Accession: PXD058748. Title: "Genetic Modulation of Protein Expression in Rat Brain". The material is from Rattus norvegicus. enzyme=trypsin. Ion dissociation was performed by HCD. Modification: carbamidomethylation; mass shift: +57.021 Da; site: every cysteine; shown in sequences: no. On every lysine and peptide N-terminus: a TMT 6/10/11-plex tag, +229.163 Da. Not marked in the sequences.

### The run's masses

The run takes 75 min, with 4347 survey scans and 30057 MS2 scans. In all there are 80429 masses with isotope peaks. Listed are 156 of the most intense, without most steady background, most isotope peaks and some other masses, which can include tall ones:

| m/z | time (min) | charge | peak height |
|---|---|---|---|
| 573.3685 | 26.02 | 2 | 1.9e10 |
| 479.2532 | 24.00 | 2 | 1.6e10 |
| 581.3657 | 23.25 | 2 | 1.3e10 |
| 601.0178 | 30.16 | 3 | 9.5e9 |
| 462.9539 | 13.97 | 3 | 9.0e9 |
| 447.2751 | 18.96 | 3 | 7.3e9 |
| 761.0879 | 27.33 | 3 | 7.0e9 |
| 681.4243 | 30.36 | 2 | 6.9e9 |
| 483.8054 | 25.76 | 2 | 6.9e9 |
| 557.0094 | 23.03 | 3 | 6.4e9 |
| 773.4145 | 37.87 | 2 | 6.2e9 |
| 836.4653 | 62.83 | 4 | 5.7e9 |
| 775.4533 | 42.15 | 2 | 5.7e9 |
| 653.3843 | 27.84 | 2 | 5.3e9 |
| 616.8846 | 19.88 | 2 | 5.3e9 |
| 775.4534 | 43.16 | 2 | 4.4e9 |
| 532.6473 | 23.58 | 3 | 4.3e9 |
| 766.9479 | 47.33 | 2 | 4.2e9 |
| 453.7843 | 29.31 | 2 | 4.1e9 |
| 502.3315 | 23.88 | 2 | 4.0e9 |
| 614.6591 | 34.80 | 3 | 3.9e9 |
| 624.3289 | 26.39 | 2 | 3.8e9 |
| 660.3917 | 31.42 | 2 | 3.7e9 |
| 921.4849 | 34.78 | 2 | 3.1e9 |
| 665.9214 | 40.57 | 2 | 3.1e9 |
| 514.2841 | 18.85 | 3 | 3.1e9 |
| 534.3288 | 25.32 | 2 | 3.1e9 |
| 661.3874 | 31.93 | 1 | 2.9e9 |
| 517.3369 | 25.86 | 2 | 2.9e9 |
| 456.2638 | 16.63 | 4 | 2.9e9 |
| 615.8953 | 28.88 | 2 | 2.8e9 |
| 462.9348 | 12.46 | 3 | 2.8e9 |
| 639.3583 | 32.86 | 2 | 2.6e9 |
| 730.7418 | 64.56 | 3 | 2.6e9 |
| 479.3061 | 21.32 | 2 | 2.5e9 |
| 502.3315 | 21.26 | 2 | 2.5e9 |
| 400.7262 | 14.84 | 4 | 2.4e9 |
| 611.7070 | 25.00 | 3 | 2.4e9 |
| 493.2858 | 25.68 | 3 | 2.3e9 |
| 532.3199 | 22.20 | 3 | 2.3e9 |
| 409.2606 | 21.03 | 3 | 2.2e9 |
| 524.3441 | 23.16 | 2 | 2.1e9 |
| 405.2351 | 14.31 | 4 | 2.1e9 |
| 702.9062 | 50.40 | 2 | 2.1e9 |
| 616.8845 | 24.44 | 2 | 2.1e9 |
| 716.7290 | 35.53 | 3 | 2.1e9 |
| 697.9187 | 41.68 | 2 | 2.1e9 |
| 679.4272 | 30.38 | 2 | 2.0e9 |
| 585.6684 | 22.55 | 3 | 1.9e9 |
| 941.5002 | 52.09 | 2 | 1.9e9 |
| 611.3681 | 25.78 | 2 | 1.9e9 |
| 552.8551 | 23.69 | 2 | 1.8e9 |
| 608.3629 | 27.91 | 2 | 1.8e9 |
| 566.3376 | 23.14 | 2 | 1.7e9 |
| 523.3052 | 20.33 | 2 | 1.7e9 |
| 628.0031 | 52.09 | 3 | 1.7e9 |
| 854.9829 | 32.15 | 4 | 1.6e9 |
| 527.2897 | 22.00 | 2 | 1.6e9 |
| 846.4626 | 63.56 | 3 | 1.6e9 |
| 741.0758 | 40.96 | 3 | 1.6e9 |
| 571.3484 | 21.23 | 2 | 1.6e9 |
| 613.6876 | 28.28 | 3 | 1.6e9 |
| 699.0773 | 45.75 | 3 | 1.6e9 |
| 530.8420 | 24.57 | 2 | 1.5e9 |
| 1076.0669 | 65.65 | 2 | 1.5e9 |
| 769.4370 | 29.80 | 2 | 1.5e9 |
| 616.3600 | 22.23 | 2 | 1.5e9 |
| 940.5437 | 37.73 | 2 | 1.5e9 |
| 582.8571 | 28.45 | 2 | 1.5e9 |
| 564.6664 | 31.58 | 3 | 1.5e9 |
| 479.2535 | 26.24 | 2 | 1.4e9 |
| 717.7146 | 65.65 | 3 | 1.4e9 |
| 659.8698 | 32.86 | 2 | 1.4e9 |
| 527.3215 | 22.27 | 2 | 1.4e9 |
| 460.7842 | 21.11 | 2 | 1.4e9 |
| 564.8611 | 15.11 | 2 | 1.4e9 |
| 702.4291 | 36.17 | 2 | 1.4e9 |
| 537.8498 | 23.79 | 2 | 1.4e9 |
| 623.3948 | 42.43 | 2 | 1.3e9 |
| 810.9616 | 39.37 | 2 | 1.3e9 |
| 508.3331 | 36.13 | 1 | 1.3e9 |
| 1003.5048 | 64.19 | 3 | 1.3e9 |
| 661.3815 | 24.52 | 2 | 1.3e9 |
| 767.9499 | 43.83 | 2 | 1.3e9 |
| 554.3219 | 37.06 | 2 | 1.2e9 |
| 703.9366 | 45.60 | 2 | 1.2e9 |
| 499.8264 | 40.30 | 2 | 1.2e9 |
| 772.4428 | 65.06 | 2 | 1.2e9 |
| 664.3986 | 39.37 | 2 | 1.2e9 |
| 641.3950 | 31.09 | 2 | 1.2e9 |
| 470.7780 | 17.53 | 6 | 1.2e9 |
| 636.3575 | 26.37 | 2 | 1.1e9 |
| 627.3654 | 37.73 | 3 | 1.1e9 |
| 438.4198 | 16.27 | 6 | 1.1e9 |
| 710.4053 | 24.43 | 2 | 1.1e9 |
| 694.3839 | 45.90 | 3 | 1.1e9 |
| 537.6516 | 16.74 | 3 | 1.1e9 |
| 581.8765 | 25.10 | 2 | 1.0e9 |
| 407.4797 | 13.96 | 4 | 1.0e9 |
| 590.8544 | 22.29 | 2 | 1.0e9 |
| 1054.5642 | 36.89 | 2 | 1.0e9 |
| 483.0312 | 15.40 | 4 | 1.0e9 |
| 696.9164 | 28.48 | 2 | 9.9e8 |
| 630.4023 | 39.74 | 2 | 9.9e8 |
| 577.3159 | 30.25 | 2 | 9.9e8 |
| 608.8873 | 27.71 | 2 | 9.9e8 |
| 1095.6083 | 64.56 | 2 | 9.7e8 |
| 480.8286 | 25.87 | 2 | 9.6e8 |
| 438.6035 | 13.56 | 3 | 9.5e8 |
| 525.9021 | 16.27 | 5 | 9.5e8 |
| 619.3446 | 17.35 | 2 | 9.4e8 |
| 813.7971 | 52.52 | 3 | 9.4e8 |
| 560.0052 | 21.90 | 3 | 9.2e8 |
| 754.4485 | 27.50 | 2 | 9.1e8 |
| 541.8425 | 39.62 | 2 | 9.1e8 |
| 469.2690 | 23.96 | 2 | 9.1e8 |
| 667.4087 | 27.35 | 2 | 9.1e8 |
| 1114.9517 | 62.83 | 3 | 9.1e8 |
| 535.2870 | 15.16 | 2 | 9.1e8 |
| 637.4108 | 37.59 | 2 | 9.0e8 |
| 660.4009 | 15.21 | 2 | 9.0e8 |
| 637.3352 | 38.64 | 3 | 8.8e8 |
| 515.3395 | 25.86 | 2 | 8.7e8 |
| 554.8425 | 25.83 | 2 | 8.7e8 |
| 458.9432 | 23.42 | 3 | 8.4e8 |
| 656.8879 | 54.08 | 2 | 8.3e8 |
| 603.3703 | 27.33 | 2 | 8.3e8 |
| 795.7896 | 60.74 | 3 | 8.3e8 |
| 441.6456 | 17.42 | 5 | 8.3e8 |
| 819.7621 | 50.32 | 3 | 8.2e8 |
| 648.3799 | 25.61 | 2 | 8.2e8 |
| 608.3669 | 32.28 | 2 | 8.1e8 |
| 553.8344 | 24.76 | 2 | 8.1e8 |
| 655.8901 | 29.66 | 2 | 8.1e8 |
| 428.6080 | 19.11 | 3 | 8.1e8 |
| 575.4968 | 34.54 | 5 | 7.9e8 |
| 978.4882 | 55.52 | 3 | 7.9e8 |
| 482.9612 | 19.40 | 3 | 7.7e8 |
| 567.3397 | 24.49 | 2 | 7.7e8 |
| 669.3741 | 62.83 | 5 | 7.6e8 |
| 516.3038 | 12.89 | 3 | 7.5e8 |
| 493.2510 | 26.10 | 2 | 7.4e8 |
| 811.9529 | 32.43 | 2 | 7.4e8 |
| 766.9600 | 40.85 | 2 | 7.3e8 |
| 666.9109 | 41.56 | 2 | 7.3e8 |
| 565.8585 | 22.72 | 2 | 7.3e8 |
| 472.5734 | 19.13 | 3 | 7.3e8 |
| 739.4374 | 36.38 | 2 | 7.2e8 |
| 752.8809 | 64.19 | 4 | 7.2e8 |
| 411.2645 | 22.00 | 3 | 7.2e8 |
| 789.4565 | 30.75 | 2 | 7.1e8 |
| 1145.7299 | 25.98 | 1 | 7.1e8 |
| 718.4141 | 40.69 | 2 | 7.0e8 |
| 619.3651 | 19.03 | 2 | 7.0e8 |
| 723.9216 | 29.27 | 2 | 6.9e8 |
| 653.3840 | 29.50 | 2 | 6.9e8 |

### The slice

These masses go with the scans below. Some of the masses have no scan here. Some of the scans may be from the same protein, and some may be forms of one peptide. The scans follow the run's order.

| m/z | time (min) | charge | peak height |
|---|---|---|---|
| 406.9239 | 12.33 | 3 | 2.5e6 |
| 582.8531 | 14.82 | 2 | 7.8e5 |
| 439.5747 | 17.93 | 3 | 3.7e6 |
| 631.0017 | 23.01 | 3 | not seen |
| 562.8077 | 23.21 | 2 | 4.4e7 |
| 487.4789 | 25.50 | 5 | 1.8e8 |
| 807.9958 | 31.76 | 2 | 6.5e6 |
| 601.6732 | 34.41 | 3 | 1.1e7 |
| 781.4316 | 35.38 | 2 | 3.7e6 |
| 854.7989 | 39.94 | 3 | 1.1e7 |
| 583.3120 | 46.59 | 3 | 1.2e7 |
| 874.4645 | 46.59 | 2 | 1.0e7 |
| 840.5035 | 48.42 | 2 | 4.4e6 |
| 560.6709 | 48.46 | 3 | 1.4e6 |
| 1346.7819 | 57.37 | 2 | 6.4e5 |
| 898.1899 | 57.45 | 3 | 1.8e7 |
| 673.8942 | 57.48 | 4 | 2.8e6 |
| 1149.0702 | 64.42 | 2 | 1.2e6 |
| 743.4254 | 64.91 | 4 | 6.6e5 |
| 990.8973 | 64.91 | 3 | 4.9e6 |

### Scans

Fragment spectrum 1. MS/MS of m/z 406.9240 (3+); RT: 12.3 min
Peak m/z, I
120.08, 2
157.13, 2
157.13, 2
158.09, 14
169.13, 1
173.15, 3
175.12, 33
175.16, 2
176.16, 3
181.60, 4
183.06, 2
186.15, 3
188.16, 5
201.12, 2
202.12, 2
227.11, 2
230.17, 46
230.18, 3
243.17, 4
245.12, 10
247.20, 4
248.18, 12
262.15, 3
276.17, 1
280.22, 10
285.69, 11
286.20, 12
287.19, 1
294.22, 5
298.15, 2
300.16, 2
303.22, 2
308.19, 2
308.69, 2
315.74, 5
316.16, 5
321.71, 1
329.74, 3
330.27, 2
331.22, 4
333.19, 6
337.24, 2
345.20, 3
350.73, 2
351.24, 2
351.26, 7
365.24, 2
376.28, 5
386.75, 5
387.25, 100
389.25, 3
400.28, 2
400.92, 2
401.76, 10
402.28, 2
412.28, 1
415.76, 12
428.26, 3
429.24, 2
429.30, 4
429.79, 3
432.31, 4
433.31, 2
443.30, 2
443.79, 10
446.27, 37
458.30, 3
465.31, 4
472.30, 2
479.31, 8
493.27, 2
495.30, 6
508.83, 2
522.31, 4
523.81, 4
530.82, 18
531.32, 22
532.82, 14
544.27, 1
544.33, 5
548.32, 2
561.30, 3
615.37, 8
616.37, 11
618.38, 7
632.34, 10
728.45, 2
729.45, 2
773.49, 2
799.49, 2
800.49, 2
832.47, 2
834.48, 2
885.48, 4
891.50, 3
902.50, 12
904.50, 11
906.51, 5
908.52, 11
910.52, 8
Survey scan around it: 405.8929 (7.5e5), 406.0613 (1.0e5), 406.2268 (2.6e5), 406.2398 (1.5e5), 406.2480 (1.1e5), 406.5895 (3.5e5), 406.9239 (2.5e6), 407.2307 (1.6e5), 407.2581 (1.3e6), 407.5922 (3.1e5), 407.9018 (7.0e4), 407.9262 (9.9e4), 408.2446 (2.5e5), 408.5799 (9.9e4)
What each peak is: 175.12 = y1 +R, 262.15 = y2 +S, 333.19 = y3 +A, 446.27 = y4 +I, 561.30 = y5 +D, 632.34 = y6 +A, 294.22 = b1 2+ +K, 329.74 = b2 2+ +A, 773.49 = b3 +D, 387.25 = b3 2+, 443.79 = b4 2+ +I, 479.31 = b5 2+ +A, 158.09 = y1-NH3, 245.12 = y2-NH3, 316.16 = y3-NH3, 428.26 = y4-H2O, 429.24 = y4-NH3, 544.27 = y5-NH3, 400.92 = p-H2O 3+, 300.16 = internal ADI, 230.17 = whole tag
What it could be: {"KADIASR": 0.99}

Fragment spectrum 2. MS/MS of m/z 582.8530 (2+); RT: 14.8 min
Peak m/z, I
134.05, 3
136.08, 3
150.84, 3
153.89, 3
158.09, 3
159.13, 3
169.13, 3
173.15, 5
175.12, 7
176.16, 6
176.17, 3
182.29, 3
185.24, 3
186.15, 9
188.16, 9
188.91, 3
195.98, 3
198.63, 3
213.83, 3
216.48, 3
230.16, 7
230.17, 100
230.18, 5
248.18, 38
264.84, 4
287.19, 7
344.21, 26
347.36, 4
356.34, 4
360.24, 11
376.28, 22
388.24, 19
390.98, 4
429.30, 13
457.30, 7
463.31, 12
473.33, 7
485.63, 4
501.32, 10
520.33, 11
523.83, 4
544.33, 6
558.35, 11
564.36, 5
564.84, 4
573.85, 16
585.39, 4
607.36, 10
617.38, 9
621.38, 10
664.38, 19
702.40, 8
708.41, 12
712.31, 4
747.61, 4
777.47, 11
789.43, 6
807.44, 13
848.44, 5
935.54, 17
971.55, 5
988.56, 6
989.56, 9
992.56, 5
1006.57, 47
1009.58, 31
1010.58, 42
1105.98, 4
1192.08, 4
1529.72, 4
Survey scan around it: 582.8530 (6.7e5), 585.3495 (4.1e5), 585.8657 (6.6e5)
What each peak is: 376.28 = y1 +K, 463.31 = y2 +S, 520.33 = y3 +G, 607.36 = y4 +S, 664.38 = y5 +G, 777.47 = y6 +L, 287.19 = b1 +G, 388.24 = b2 +T, 501.32 = b3 +L, 558.35 = b4 +G, 702.40 = b6 +SG, 789.43 = b7 +S, 360.24 = a2, 473.33 = a3, 573.85 = p-H2O 2+, 230.17 = whole tag
What it could be: {"GTLGSGSK": 0.99}

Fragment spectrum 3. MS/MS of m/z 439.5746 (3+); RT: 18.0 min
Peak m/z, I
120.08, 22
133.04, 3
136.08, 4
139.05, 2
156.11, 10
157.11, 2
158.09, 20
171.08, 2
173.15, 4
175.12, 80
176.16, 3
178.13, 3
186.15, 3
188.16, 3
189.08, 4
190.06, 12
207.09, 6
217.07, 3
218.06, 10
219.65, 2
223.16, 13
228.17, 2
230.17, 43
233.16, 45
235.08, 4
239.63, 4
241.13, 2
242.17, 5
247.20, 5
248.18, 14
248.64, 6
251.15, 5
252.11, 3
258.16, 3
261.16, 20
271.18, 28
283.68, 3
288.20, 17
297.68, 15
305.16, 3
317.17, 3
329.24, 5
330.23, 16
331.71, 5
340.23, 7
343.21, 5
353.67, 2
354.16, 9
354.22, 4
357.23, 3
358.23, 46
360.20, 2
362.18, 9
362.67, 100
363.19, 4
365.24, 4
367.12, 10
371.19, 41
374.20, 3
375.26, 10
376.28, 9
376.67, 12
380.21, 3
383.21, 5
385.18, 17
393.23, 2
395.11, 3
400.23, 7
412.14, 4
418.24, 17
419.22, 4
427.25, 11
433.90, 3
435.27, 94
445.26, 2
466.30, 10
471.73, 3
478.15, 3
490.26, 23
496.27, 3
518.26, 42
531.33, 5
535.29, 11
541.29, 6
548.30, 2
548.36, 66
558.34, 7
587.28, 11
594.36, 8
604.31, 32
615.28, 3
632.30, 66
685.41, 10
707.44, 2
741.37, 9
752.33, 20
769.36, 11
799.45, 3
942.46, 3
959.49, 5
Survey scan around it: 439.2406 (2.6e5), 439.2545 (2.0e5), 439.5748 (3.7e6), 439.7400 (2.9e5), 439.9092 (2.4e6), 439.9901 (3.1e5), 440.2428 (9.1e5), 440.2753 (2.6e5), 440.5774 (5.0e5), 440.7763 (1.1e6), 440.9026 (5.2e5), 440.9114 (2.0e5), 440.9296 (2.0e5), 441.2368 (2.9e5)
What each peak is: 175.12 = y1 +R, 288.20 = y2 +L, 435.27 = y3 +F, 548.36 = y4 +I, 685.41 = y5 +H, 343.21 = y5 2+, 799.45 = y6 +N, 400.23 = y6 2+, 959.49 = y7 +C, 358.23 = b1 +Q, 518.26 = b2 +C, 632.30 = b3 +N, 769.36 = b4 +H, 385.18 = b4 2+, 157.11 = y1-H2O, 158.09 = y1-NH3, 271.18 = y2-NH3, 418.24 = y3-NH3, 531.33 = y4-NH3, 942.46 = y7-NH3, 471.73 = y7-NH3 2+, 615.28 = b3-NH3, 752.33 = b4-NH3, 376.67 = b4-NH3 2+, 330.23 = a1, 490.26 = a2, 604.31 = a3, 741.37 = a4, 433.90 = p-NH3 3+, 223.16 = internal HI-CO, 233.16 = internal IF-CO, 251.15 = internal HI, 252.11 = internal NH, 261.16 = internal IF, 412.14 = internal CNH, 120.08 = Imm-F, 133.04 = Imm-C(cam), 230.17 = whole tag
What it could be: {"QCNHIFLR": 0.99}

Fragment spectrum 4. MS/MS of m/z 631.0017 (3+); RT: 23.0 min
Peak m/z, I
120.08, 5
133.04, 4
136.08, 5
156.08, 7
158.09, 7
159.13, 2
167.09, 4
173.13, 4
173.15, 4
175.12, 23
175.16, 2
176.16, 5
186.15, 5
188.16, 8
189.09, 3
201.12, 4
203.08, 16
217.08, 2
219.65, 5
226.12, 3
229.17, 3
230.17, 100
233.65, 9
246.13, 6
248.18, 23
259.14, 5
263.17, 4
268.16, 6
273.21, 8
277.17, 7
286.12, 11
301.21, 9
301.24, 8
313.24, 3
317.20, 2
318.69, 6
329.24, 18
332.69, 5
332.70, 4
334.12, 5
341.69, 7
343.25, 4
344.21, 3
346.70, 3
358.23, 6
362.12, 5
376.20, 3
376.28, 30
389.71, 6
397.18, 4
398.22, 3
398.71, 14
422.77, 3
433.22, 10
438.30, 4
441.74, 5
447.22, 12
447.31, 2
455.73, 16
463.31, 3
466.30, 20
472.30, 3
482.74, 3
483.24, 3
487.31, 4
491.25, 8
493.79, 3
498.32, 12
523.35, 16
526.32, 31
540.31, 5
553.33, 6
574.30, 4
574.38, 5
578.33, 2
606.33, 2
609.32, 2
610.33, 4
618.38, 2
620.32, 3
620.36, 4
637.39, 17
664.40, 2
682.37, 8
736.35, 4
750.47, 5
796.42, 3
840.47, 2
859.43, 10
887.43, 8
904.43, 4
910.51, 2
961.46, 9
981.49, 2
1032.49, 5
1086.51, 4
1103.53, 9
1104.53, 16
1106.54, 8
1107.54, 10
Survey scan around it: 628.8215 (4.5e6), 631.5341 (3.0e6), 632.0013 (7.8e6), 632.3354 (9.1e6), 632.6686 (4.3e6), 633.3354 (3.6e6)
What each peak is: 376.28 = y1 +K, 523.35 = y2 +F, 637.39 = y3 +N, 750.47 = y4 +I, 910.51 = y5 +C, 329.24 = b1 +V, 466.30 = b2 +H, 233.65 = b2 2+, 553.33 = b3 +S, 277.17 = b3 2+, 682.37 = b4 +E, 341.69 = b4 2+, 796.42 = b5 +N, 398.71 = b5 2+, 455.73 = b6 2+ +N, 981.49 = b7 +A, 491.25 = b7 2+, 620.36 = y3-NH3, 268.16 = b3-H2O 2+, 332.69 = b4-H2O 2+, 389.71 = b5-H2O 2+, 447.22 = b6-NH3 2+, 482.74 = b7-NH3 2+, 301.24 = a1, 438.30 = a2, 120.08 = Imm-F, 133.04 = Imm-C(cam), 230.17 = whole tag, 483.24 = b7-NH3 2+ iso1
What it could be: {"VHSENNACINFK": 0.99}

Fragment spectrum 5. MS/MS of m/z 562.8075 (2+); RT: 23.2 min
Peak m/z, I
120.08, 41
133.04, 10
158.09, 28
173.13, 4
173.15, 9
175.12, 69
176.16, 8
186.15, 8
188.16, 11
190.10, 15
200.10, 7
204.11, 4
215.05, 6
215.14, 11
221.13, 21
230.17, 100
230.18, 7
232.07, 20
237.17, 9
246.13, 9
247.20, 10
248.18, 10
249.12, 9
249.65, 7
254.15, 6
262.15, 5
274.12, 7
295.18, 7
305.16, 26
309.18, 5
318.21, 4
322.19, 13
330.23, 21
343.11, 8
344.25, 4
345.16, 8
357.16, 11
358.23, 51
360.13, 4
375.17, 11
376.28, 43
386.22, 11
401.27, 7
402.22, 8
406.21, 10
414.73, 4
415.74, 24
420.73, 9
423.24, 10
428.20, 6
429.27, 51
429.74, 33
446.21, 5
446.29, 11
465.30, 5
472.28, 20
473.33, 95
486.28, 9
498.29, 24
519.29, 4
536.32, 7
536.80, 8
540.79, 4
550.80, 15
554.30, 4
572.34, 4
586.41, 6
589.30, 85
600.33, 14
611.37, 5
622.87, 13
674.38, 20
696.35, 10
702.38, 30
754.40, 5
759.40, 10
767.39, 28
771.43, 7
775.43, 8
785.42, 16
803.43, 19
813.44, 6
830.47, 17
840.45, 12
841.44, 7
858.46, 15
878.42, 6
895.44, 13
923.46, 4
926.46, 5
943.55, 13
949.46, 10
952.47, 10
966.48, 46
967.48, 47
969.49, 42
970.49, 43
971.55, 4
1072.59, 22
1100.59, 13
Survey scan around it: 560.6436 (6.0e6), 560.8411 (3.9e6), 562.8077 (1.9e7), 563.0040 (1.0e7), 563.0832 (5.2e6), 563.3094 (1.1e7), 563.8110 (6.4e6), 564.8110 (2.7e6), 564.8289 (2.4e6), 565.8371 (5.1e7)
What each peak is: 175.12 = y1 +R, 322.19 = y2 +F, 423.24 = y3 +T, 536.32 = y4 +L, 696.35 = y5 +C, 767.39 = y6 +A, 358.23 = b1 +Q, 429.27 = b2 +A, 589.30 = b3 +C, 702.38 = b4 +L, 803.43 = b5 +T, 158.09 = y1-NH3, 305.16 = y2-NH3, 406.21 = y3-NH3, 519.29 = y4-NH3, 785.42 = b5-H2O, 330.23 = a1, 401.27 = a2, 674.38 = a4, 775.43 = a5, 554.30 = p-NH3 2+, 345.16 = internal ACL, 357.16 = internal CLT-H2O, 375.17 = internal CLT, 446.21 = internal ACLT, 120.08 = Imm-F, 133.04 = Imm-C(cam), 230.17 = whole tag
What it could be: {"QACLTFR": 0.99}
Likely co-fragmented peptide: RGSSPGSLEIPK (3+, m/z 562.67): 376.28 = y1, 473.33 = y2, 586.41 = y3, 771.43 = b6, 858.46 = b7, 971.55 = b8, 1100.59 = b9

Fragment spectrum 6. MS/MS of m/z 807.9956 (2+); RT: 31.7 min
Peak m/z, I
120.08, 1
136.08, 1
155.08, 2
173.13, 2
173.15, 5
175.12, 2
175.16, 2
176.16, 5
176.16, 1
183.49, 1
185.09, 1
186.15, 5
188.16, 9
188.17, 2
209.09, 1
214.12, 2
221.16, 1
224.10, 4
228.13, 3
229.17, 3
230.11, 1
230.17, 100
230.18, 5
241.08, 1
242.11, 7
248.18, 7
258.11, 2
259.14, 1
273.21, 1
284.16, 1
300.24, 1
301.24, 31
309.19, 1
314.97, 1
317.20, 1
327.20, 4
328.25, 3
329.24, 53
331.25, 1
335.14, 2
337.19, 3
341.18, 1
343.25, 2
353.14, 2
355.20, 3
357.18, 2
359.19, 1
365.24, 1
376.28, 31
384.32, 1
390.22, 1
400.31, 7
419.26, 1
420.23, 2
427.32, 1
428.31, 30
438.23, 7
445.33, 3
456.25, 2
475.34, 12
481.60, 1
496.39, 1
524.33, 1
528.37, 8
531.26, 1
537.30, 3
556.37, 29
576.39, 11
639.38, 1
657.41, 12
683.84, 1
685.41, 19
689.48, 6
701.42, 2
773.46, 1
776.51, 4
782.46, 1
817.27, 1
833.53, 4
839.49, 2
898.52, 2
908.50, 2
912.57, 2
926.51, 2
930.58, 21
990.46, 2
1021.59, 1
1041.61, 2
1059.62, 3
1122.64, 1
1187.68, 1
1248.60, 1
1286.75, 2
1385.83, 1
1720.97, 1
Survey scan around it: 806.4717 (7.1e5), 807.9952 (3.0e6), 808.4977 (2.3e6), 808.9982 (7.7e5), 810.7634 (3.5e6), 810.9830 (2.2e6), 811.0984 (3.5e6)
What each peak is: 376.28 = y1 +K, 475.34 = y2 +V, 576.39 = y3 +T, 689.48 = y4 +L, 776.51 = y5 +S, 833.53 = y6 +G, 930.58 = y7 +P, 1059.62 = y8 +E, 1187.68 = y9 +Q, 1286.75 = y10 +V, 329.24 = b1 +V, 428.31 = b2 +V, 556.37 = b3 +Q, 685.41 = b4 +E, 782.46 = b5 +P, 839.49 = b6 +G, 926.51 = b7 +S, 912.57 = y7-H2O, 1041.61 = y8-H2O, 908.50 = b7-H2O, 1021.59 = b8-H2O, 1122.64 = b9-H2O, 301.24 = a1, 400.31 = a2, 528.37 = a3, 657.41 = a4, 898.52 = a7, 155.08 = internal PG, 224.10 = internal PGS-H2O, 228.13 = internal VQ, 230.11 = internal QE-CO, 242.11 = internal PGS, 258.11 = internal QE, 355.20 = internal PGSL, 357.18 = internal VQE, 359.19 = internal GSLT, 456.25 = internal PGSLT, 230.17 = whole tag
What it could be: {"VVQEPGSLTVK": 0.99}

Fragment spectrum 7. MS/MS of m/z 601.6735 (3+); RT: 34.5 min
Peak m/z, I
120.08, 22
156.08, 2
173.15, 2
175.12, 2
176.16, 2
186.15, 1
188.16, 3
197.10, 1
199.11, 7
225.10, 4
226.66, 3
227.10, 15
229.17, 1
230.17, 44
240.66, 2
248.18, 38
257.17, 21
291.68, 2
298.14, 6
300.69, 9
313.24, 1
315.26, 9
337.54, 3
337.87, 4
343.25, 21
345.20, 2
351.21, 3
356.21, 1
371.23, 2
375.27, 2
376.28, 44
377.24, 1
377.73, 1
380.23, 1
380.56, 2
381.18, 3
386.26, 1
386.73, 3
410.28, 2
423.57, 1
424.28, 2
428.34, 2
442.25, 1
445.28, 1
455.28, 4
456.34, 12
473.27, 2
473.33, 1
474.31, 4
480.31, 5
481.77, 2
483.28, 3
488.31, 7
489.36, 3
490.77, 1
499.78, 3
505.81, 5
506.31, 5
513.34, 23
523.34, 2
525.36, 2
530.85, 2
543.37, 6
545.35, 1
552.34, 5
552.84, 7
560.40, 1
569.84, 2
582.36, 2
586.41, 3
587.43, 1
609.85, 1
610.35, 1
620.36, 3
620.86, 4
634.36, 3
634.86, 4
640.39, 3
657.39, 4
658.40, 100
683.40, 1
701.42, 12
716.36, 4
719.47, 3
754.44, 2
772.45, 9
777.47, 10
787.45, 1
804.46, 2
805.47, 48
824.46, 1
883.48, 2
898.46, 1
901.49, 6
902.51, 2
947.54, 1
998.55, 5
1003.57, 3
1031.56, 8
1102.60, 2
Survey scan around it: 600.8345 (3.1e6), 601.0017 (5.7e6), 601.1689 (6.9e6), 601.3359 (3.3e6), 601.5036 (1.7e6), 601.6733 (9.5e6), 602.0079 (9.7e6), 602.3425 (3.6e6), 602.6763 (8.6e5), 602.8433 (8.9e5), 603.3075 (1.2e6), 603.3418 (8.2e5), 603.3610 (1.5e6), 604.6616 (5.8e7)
What each peak is: 376.28 = y1 +K, 513.34 = y2 +H, 257.17 = y2 2+, 300.69 = y3 2+ +S, 701.42 = y4 +T, 351.21 = y4 2+, 772.45 = y5 +A, 386.73 = y5 2+, 901.49 = y6 +E, 998.55 = y7 +P, 499.78 = y7 2+, 343.25 = b1 +L, 456.34 = b2 +I, 543.37 = b3 +S, 658.40 = b4 +D, 805.47 = b5 +F, 902.51 = b6 +P, 1031.56 = b7 +E, 1102.60 = b8 +A, 582.36 = y3-H2O, 291.68 = y3-H2O 2+, 683.40 = y4-H2O, 754.44 = y5-H2O, 377.73 = y5-H2O 2+, 883.48 = y6-H2O, 442.25 = y6-H2O 2+, 490.77 = y7-H2O 2+, 525.36 = b3-H2O, 640.39 = b4-H2O, 787.45 = b5-H2O, 315.26 = a1, 428.34 = a2, 777.47 = a5, 1003.57 = a7, 197.10 = internal SH-CO, 199.11 = internal PE-CO, 225.10 = internal SH, 227.10 = internal PE, 298.14 = internal PEA, 120.08 = Imm-F, 230.17 = whole tag
What it could be: {"LISDFPEATSHK": 0.99}

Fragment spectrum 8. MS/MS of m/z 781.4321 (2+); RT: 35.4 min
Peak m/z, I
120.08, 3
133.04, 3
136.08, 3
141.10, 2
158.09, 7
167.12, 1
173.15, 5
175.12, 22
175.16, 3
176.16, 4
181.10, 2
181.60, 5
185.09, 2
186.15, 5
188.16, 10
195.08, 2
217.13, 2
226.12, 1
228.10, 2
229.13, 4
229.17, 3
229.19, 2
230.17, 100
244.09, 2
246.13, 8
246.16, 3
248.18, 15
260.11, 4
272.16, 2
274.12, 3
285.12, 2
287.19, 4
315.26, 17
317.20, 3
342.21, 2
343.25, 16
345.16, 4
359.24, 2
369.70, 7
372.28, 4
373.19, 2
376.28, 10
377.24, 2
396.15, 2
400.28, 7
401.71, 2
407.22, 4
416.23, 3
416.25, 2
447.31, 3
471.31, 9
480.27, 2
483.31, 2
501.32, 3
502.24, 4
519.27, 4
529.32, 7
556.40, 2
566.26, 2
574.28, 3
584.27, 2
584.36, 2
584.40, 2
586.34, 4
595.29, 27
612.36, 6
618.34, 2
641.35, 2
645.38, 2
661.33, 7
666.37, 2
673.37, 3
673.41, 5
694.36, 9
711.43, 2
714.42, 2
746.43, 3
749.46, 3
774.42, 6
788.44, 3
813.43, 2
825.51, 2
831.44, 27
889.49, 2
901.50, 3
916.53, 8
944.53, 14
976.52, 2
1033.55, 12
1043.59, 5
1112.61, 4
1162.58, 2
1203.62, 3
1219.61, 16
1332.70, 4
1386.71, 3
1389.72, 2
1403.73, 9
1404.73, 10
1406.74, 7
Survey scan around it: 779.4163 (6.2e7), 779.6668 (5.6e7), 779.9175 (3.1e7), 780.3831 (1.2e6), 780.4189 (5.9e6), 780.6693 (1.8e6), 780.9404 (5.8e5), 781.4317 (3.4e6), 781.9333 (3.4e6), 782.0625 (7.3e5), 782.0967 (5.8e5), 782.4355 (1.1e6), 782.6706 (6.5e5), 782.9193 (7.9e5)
What each peak is: 175.12 = y1 +R, 246.16 = y2 +A, 359.24 = y3 +L, 519.27 = y4 +C, 618.34 = y5 +V, 788.44 = y7 +GI, 889.49 = y8 +T, 976.52 = y9 +S, 1033.55 = y10 +G, 1162.58 = y11 +E, 1219.61 = y12 +G, 343.25 = b1 +I, 400.28 = b2 +G, 529.32 = b3 +E, 586.34 = b4 +G, 673.37 = b5 +S, 774.42 = b6 +T, 831.44 = b7 +G, 944.53 = b8 +I, 1043.59 = b9 +V, 1203.62 = b10 +C, 158.09 = y1-NH3, 229.13 = y2-NH3, 342.21 = y3-NH3, 502.24 = y4-NH3, 813.43 = b7-H2O, 315.26 = a1, 372.28 = a2, 501.32 = a3, 645.38 = a5, 746.43 = a6, 916.53 = a8, 244.09 = internal GEG, 272.16 = internal TGI, 345.16 = internal CLA, 373.19 = internal IVC, 133.04 = Imm-C(cam), 230.17 = whole tag
What it could be: {"IGEGSTGIVCLAR": 0.99}

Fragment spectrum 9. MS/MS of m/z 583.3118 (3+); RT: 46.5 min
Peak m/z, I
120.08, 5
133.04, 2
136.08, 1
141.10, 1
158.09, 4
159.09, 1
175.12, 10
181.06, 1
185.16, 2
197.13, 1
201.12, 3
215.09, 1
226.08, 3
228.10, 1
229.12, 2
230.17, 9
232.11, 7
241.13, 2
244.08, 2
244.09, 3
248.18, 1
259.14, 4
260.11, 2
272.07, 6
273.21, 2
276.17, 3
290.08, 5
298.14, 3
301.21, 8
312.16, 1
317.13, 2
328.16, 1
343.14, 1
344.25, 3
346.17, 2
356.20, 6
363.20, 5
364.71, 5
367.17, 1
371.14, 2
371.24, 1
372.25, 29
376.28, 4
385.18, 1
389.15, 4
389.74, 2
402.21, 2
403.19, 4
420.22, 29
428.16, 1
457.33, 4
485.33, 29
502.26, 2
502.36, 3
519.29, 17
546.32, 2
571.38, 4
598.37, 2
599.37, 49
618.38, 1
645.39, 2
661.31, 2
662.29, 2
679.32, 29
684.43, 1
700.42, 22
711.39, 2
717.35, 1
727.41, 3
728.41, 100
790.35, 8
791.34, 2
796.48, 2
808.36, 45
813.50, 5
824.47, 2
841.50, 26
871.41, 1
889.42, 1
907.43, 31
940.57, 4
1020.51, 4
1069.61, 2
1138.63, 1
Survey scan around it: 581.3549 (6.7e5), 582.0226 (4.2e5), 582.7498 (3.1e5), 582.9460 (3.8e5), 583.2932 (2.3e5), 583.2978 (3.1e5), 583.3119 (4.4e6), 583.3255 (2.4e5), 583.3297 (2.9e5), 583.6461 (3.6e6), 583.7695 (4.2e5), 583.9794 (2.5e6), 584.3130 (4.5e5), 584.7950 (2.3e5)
What each peak is: 175.12 = y1 +R, 276.17 = y2 +T, 363.20 = y3 +S, 420.22 = y4 +G, 519.29 = y5 +V, 679.32 = y6 +C, 808.36 = y7 +E, 907.43 = y8 +V, 1020.51 = y9 +L, 301.21 = b1 +A, 372.25 = b2 +A, 485.33 = b3 +L, 599.37 = b4 +N, 728.41 = b5 +E, 841.50 = b6 +L, 940.57 = b7 +V, 1069.61 = b8 +E, 158.09 = y1-NH3, 259.14 = y2-NH3, 346.17 = y3-NH3, 402.21 = y4-H2O, 403.19 = y4-NH3, 502.26 = y5-NH3, 661.31 = y6-H2O, 662.29 = y6-NH3, 790.35 = y7-H2O, 889.42 = y8-H2O, 711.39 = b5-NH3, 824.47 = b6-NH3, 273.21 = a1, 344.25 = a2, 457.33 = a3, 571.38 = a4, 700.42 = a5, 813.50 = a6, 201.12 = internal VE-CO, 226.08 = internal NE-H2O, 229.12 = internal VE, 232.11 = internal CV-CO, 244.09 = internal NE, 260.11 = internal CV, 272.07 = internal EC-H2O, 290.08 = internal EC, 317.13 = internal CVG, 371.14 = internal VEC-H2O, 389.15 = internal VEC, 133.04 = Imm-C(cam), 230.17 = whole tag
What it could be: {"AALNELVECVGSTR": 0.99}

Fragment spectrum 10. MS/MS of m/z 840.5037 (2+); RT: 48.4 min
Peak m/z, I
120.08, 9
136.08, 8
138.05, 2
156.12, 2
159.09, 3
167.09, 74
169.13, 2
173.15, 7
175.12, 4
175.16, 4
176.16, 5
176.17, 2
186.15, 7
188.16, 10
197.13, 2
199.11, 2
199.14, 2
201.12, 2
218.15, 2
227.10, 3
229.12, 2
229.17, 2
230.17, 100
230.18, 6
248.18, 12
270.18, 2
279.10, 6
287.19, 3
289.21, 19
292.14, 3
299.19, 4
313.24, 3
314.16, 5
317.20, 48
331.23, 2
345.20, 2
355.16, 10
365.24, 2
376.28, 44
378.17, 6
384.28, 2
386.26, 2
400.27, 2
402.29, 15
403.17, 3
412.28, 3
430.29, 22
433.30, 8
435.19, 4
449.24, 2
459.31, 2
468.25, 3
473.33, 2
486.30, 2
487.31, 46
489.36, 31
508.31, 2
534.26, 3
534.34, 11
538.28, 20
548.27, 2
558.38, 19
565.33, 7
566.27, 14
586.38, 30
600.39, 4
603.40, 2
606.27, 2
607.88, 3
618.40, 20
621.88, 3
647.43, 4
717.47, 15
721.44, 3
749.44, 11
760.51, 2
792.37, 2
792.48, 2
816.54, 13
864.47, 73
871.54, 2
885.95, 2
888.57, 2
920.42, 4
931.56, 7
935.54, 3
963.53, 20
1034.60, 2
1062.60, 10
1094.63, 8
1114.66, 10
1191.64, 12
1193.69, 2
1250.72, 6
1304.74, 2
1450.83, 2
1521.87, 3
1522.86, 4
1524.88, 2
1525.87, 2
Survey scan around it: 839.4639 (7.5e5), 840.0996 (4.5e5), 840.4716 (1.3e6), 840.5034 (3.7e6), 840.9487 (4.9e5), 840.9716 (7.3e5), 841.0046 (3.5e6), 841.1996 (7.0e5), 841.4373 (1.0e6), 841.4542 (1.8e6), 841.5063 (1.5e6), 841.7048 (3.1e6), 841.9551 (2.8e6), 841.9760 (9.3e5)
What each peak is: 376.28 = y1 +K, 489.36 = y2 +L, 618.40 = y3 +E, 717.47 = y4 +V, 816.54 = y5 +V, 931.56 = y6 +D, 1094.63 = y7 +Y, 1193.69 = y8 +V, 1250.72 = y9 +G, 317.20 = b1 +S, 430.29 = b2 +I, 487.31 = b3 +G, 586.38 = b4 +V, 749.44 = b5 +Y, 864.47 = b6 +D, 963.53 = b7 +V, 1062.60 = b8 +V, 1191.64 = b9 +E, 1304.74 = b10 +L, 600.39 = y3-H2O, 412.28 = b2-H2O, 289.21 = a1, 402.29 = a2, 459.31 = a3, 558.38 = a4, 721.44 = a5, 935.54 = a7, 1034.60 = a8, 199.14 = internal VV, 201.12 = internal VE-CO, 229.12 = internal VE, 270.18 = internal IGV, 279.10 = internal YD, 378.17 = internal VYD, 435.19 = internal GVYD, 136.08 = Imm-Y, 230.17 = whole tag
What it could be: {"SIGVYDVVELK": 0.99}

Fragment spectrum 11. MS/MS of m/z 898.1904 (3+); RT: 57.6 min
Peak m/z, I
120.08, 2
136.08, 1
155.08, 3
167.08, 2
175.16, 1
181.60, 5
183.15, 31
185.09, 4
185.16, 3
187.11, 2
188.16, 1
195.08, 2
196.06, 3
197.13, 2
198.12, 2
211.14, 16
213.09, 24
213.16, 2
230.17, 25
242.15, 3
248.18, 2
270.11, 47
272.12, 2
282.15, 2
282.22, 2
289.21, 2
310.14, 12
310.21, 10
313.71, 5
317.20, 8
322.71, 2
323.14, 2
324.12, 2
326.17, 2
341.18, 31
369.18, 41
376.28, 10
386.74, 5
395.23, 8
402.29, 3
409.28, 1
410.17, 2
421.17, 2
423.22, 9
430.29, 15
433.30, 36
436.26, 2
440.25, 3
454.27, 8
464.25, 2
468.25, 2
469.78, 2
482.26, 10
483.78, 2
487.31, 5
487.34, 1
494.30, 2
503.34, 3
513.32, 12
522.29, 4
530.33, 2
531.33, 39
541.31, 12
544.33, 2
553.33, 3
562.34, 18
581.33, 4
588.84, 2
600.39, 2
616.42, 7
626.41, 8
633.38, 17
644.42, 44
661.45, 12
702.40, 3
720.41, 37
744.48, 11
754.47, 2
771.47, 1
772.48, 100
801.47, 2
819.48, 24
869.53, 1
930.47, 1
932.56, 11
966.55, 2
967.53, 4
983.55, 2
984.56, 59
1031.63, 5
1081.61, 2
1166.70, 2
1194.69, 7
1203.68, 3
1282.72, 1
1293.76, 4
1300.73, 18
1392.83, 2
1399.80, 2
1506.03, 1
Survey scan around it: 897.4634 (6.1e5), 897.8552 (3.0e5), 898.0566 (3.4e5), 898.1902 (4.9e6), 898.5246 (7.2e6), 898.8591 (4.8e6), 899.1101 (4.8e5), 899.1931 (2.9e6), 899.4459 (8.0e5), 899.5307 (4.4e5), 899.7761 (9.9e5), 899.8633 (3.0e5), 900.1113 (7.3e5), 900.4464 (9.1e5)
What each peak is: 376.28 = y1 +K, 433.30 = y2 +G, 562.34 = y3 +E, 633.38 = y4 +A, 720.41 = y5 +S, 819.48 = y6 +V, 932.56 = y7 +I, 1031.63 = y8 +V, 1203.68 = y10 +GD, 1300.73 = y11 +P, 1399.80 = y12 +V, 317.20 = b1 +S, 430.29 = b2 +L, 531.33 = b3 +T, 644.42 = b4 +L, 772.48 = b5 +Q, 869.53 = b6 +P, 984.56 = b7 +D, 1081.61 = b8 +P, 1194.69 = b9 +I, 1293.76 = b10 +V, 1392.83 = b11 +V, 544.33 = y3-H2O, 702.40 = y5-H2O, 801.47 = y6-H2O, 1282.72 = y11-H2O, 513.32 = b3-H2O, 626.41 = b4-H2O, 754.47 = b5-H2O, 966.55 = b7-H2O, 967.53 = b7-NH3, 289.21 = a1, 402.29 = a2, 503.34 = a3, 616.42 = a4, 744.48 = a5, 1166.70 = a9, 155.08 = internal PG, 183.15 = internal PI-CO, 185.09 = internal PD-CO, 185.16 = internal IV-CO, 187.11 = internal VS, 197.13 = internal VP, 211.14 = internal PI, 213.09 = internal PD, 213.16 = internal IV, 242.15 = internal LQ, 270.11 = internal PGD, 272.12 = internal GDV, 310.14 = internal PDP, 310.21 = internal PIV, 326.17 = internal DPI, 369.18 = internal VPGD, 409.28 = internal PIVV, 423.22 = internal PDPI, 440.25 = internal TLQP, 482.26 = internal PGDVI, 522.29 = internal PDPIV, 581.33 = internal PGDVIV, 230.17 = whole tag
What it could be: {"SLTLQPDPIVVPGDVIVSAEGK": 0.99}

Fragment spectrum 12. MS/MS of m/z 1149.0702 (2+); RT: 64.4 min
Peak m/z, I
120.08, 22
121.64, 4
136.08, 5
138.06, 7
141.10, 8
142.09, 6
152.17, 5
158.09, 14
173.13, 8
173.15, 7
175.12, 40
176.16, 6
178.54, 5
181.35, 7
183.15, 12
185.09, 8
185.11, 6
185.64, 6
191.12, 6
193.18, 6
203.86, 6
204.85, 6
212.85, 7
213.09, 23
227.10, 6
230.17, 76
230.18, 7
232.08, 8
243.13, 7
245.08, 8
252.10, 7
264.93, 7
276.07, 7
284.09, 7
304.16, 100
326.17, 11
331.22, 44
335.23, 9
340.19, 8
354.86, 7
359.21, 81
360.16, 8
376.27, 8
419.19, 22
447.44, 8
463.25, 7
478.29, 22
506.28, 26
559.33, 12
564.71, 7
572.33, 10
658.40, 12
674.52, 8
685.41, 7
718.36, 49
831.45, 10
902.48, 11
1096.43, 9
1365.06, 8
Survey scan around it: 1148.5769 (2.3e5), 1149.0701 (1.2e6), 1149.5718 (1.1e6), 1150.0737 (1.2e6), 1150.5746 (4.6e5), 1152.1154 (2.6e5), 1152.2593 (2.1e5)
What each peak is: 175.12 = y1 +R, 304.16 = y2 +E, 419.19 = y3 +D, 359.21 = b1 +E, 506.28 = b2 +F, 718.36 = b4 +PD, 831.45 = b5 +L, 902.48 = b6 +A, 158.09 = y1-NH3, 331.22 = a1, 478.29 = a2, 185.09 = internal PD-CO, 213.09 = internal PD, 232.08 = internal AC, 245.08 = internal DE, 326.17 = internal PDL, 360.16 = internal FPD, 120.08 = Imm-F, 230.17 = whole tag
What it could be: {"EFPDLACLQSIIFDDER": 0.99}

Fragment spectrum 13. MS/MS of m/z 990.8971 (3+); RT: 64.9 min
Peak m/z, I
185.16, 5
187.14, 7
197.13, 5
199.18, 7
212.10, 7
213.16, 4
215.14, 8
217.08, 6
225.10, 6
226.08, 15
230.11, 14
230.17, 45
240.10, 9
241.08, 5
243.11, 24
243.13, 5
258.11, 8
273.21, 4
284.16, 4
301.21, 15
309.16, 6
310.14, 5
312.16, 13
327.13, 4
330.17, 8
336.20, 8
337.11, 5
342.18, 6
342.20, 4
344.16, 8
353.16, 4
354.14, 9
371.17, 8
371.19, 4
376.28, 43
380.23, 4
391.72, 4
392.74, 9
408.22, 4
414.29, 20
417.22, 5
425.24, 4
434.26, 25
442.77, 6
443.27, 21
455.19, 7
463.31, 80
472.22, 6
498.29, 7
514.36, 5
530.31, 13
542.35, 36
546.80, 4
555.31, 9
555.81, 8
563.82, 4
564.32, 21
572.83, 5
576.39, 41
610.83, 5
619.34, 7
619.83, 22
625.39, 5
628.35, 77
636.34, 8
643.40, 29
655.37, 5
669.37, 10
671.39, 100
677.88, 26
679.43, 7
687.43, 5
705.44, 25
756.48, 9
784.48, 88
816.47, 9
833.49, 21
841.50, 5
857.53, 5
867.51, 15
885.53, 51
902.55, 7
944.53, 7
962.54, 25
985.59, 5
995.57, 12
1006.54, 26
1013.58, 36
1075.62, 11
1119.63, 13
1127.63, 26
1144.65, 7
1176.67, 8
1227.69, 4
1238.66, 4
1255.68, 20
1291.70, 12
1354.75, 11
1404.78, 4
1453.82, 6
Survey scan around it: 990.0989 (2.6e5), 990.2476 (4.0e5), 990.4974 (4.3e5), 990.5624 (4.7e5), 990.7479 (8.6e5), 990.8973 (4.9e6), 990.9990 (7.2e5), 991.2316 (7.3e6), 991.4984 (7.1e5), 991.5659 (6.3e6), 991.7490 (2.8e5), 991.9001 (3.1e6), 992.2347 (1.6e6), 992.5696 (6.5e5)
What each peak is: 376.28 = y1 +K, 463.31 = y2 +S, 576.39 = y3 +I, 705.44 = y4 +E, 833.49 = y5 +Q, 962.54 = y6 +E, 1075.62 = y7 +L, 1176.67 = y8 +T, 1291.70 = y9 +D, 1404.78 = y10 +L, 301.21 = b1 +A, 414.29 = b2 +L, 542.35 = b3 +Q, 671.39 = b4 +E, 784.48 = b5 +L, 885.53 = b6 +T, 1013.58 = b7 +Q, 1127.63 = b8 +N, 1255.68 = b9 +Q, 1354.75 = b10 +V, 1453.82 = b11 +V, 687.43 = y4-H2O, 816.47 = y5-NH3, 944.53 = y6-H2O, 867.51 = b6-H2O, 995.57 = b7-H2O, 1238.66 = b9-NH3, 273.21 = a1, 514.36 = a3, 643.40 = a4, 756.48 = a5, 857.53 = a6, 985.59 = a7, 1227.69 = a9, 185.16 = internal VL-CO, 187.14 = internal LT-CO, 197.13 = internal LT-H2O, 212.10 = internal TQ-H2O, 213.16 = internal VL, 215.14 = internal LT, 217.08 = internal DT, 230.11 = internal TQ, 240.10 = internal QE-H2O, 243.11 = internal QN, 243.13 = internal EL, 258.11 = internal QE, 312.16 = internal LDT-H2O, 330.17 = internal LDT, 342.18 = internal NQV, 342.20 = internal LLD, 344.16 = internal TQN, 371.17 = internal QNQ, 371.19 = internal LQE, 472.22 = internal TQNQ, 230.17 = whole tag
What it could be: {"ALQELTQNQVVLLDTLEQEISK": 0.99}

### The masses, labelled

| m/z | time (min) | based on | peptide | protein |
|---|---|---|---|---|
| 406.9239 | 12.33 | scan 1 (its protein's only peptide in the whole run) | KADIASR | Fcer1g (rests on one peptide) |
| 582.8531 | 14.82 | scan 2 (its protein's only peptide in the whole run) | GTLGSGSK | Polr3a (rests on one peptide) |
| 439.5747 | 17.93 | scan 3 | QCNHIFLR | Ppp2r5b |
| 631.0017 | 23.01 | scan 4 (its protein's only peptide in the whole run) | VHSENNACINFK | Cdk14 (rests on one peptide) |
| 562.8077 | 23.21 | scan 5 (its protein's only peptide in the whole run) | QACLTFR | Ado (rests on one peptide) |
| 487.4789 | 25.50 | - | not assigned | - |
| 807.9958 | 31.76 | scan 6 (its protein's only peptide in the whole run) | VVQEPGSLTVK | Fastkd2 (rests on one peptide) |
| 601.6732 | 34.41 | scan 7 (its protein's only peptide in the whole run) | LISDFPEATSHK | Kng1 (rests on one peptide) |
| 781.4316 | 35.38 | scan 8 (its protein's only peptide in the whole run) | IGEGSTGIVCLAR | Pak6 (rests on one peptide) |
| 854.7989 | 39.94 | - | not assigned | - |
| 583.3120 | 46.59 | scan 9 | AALNELVECVGSTR | Ppp2r5b |
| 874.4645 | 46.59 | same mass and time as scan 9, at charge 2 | AALNELVECVGSTR | Ppp2r5b |
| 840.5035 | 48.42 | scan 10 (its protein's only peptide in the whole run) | SIGVYDVVELK | Cpsf7 (rests on one peptide) |
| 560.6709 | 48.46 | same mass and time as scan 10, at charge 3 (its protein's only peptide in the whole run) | SIGVYDVVELK | Cpsf7 (rests on one peptide) |
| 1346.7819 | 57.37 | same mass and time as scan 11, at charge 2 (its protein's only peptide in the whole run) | SLTLQPDPIVVPGDVIVSAEGK | Gm2a (rests on one peptide) |
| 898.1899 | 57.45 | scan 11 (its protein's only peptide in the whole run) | SLTLQPDPIVVPGDVIVSAEGK | Gm2a (rests on one peptide) |
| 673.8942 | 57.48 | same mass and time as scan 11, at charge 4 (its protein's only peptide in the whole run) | SLTLQPDPIVVPGDVIVSAEGK | Gm2a (rests on one peptide) |
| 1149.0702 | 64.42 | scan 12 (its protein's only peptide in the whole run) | EFPDLACLQSIIFDDER | Ttc4 (rests on one peptide) |
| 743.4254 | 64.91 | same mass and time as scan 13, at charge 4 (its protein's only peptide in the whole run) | ALQELTQNQVVLLDTLEQEISK | Bloc1s6 (rests on one peptide) |
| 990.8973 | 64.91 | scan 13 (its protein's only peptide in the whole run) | ALQELTQNQVVLLDTLEQEISK | Bloc1s6 (rests on one peptide) |

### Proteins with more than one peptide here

- Scans 3 and 9: 2 peptides of Serine/threonine-protein phosphatase 2A 56 kDa regulatory subunit beta isoform (Ppp2r5b, Q80W83). These scans cover residues 105-118 and 234-241 of its 497 residues.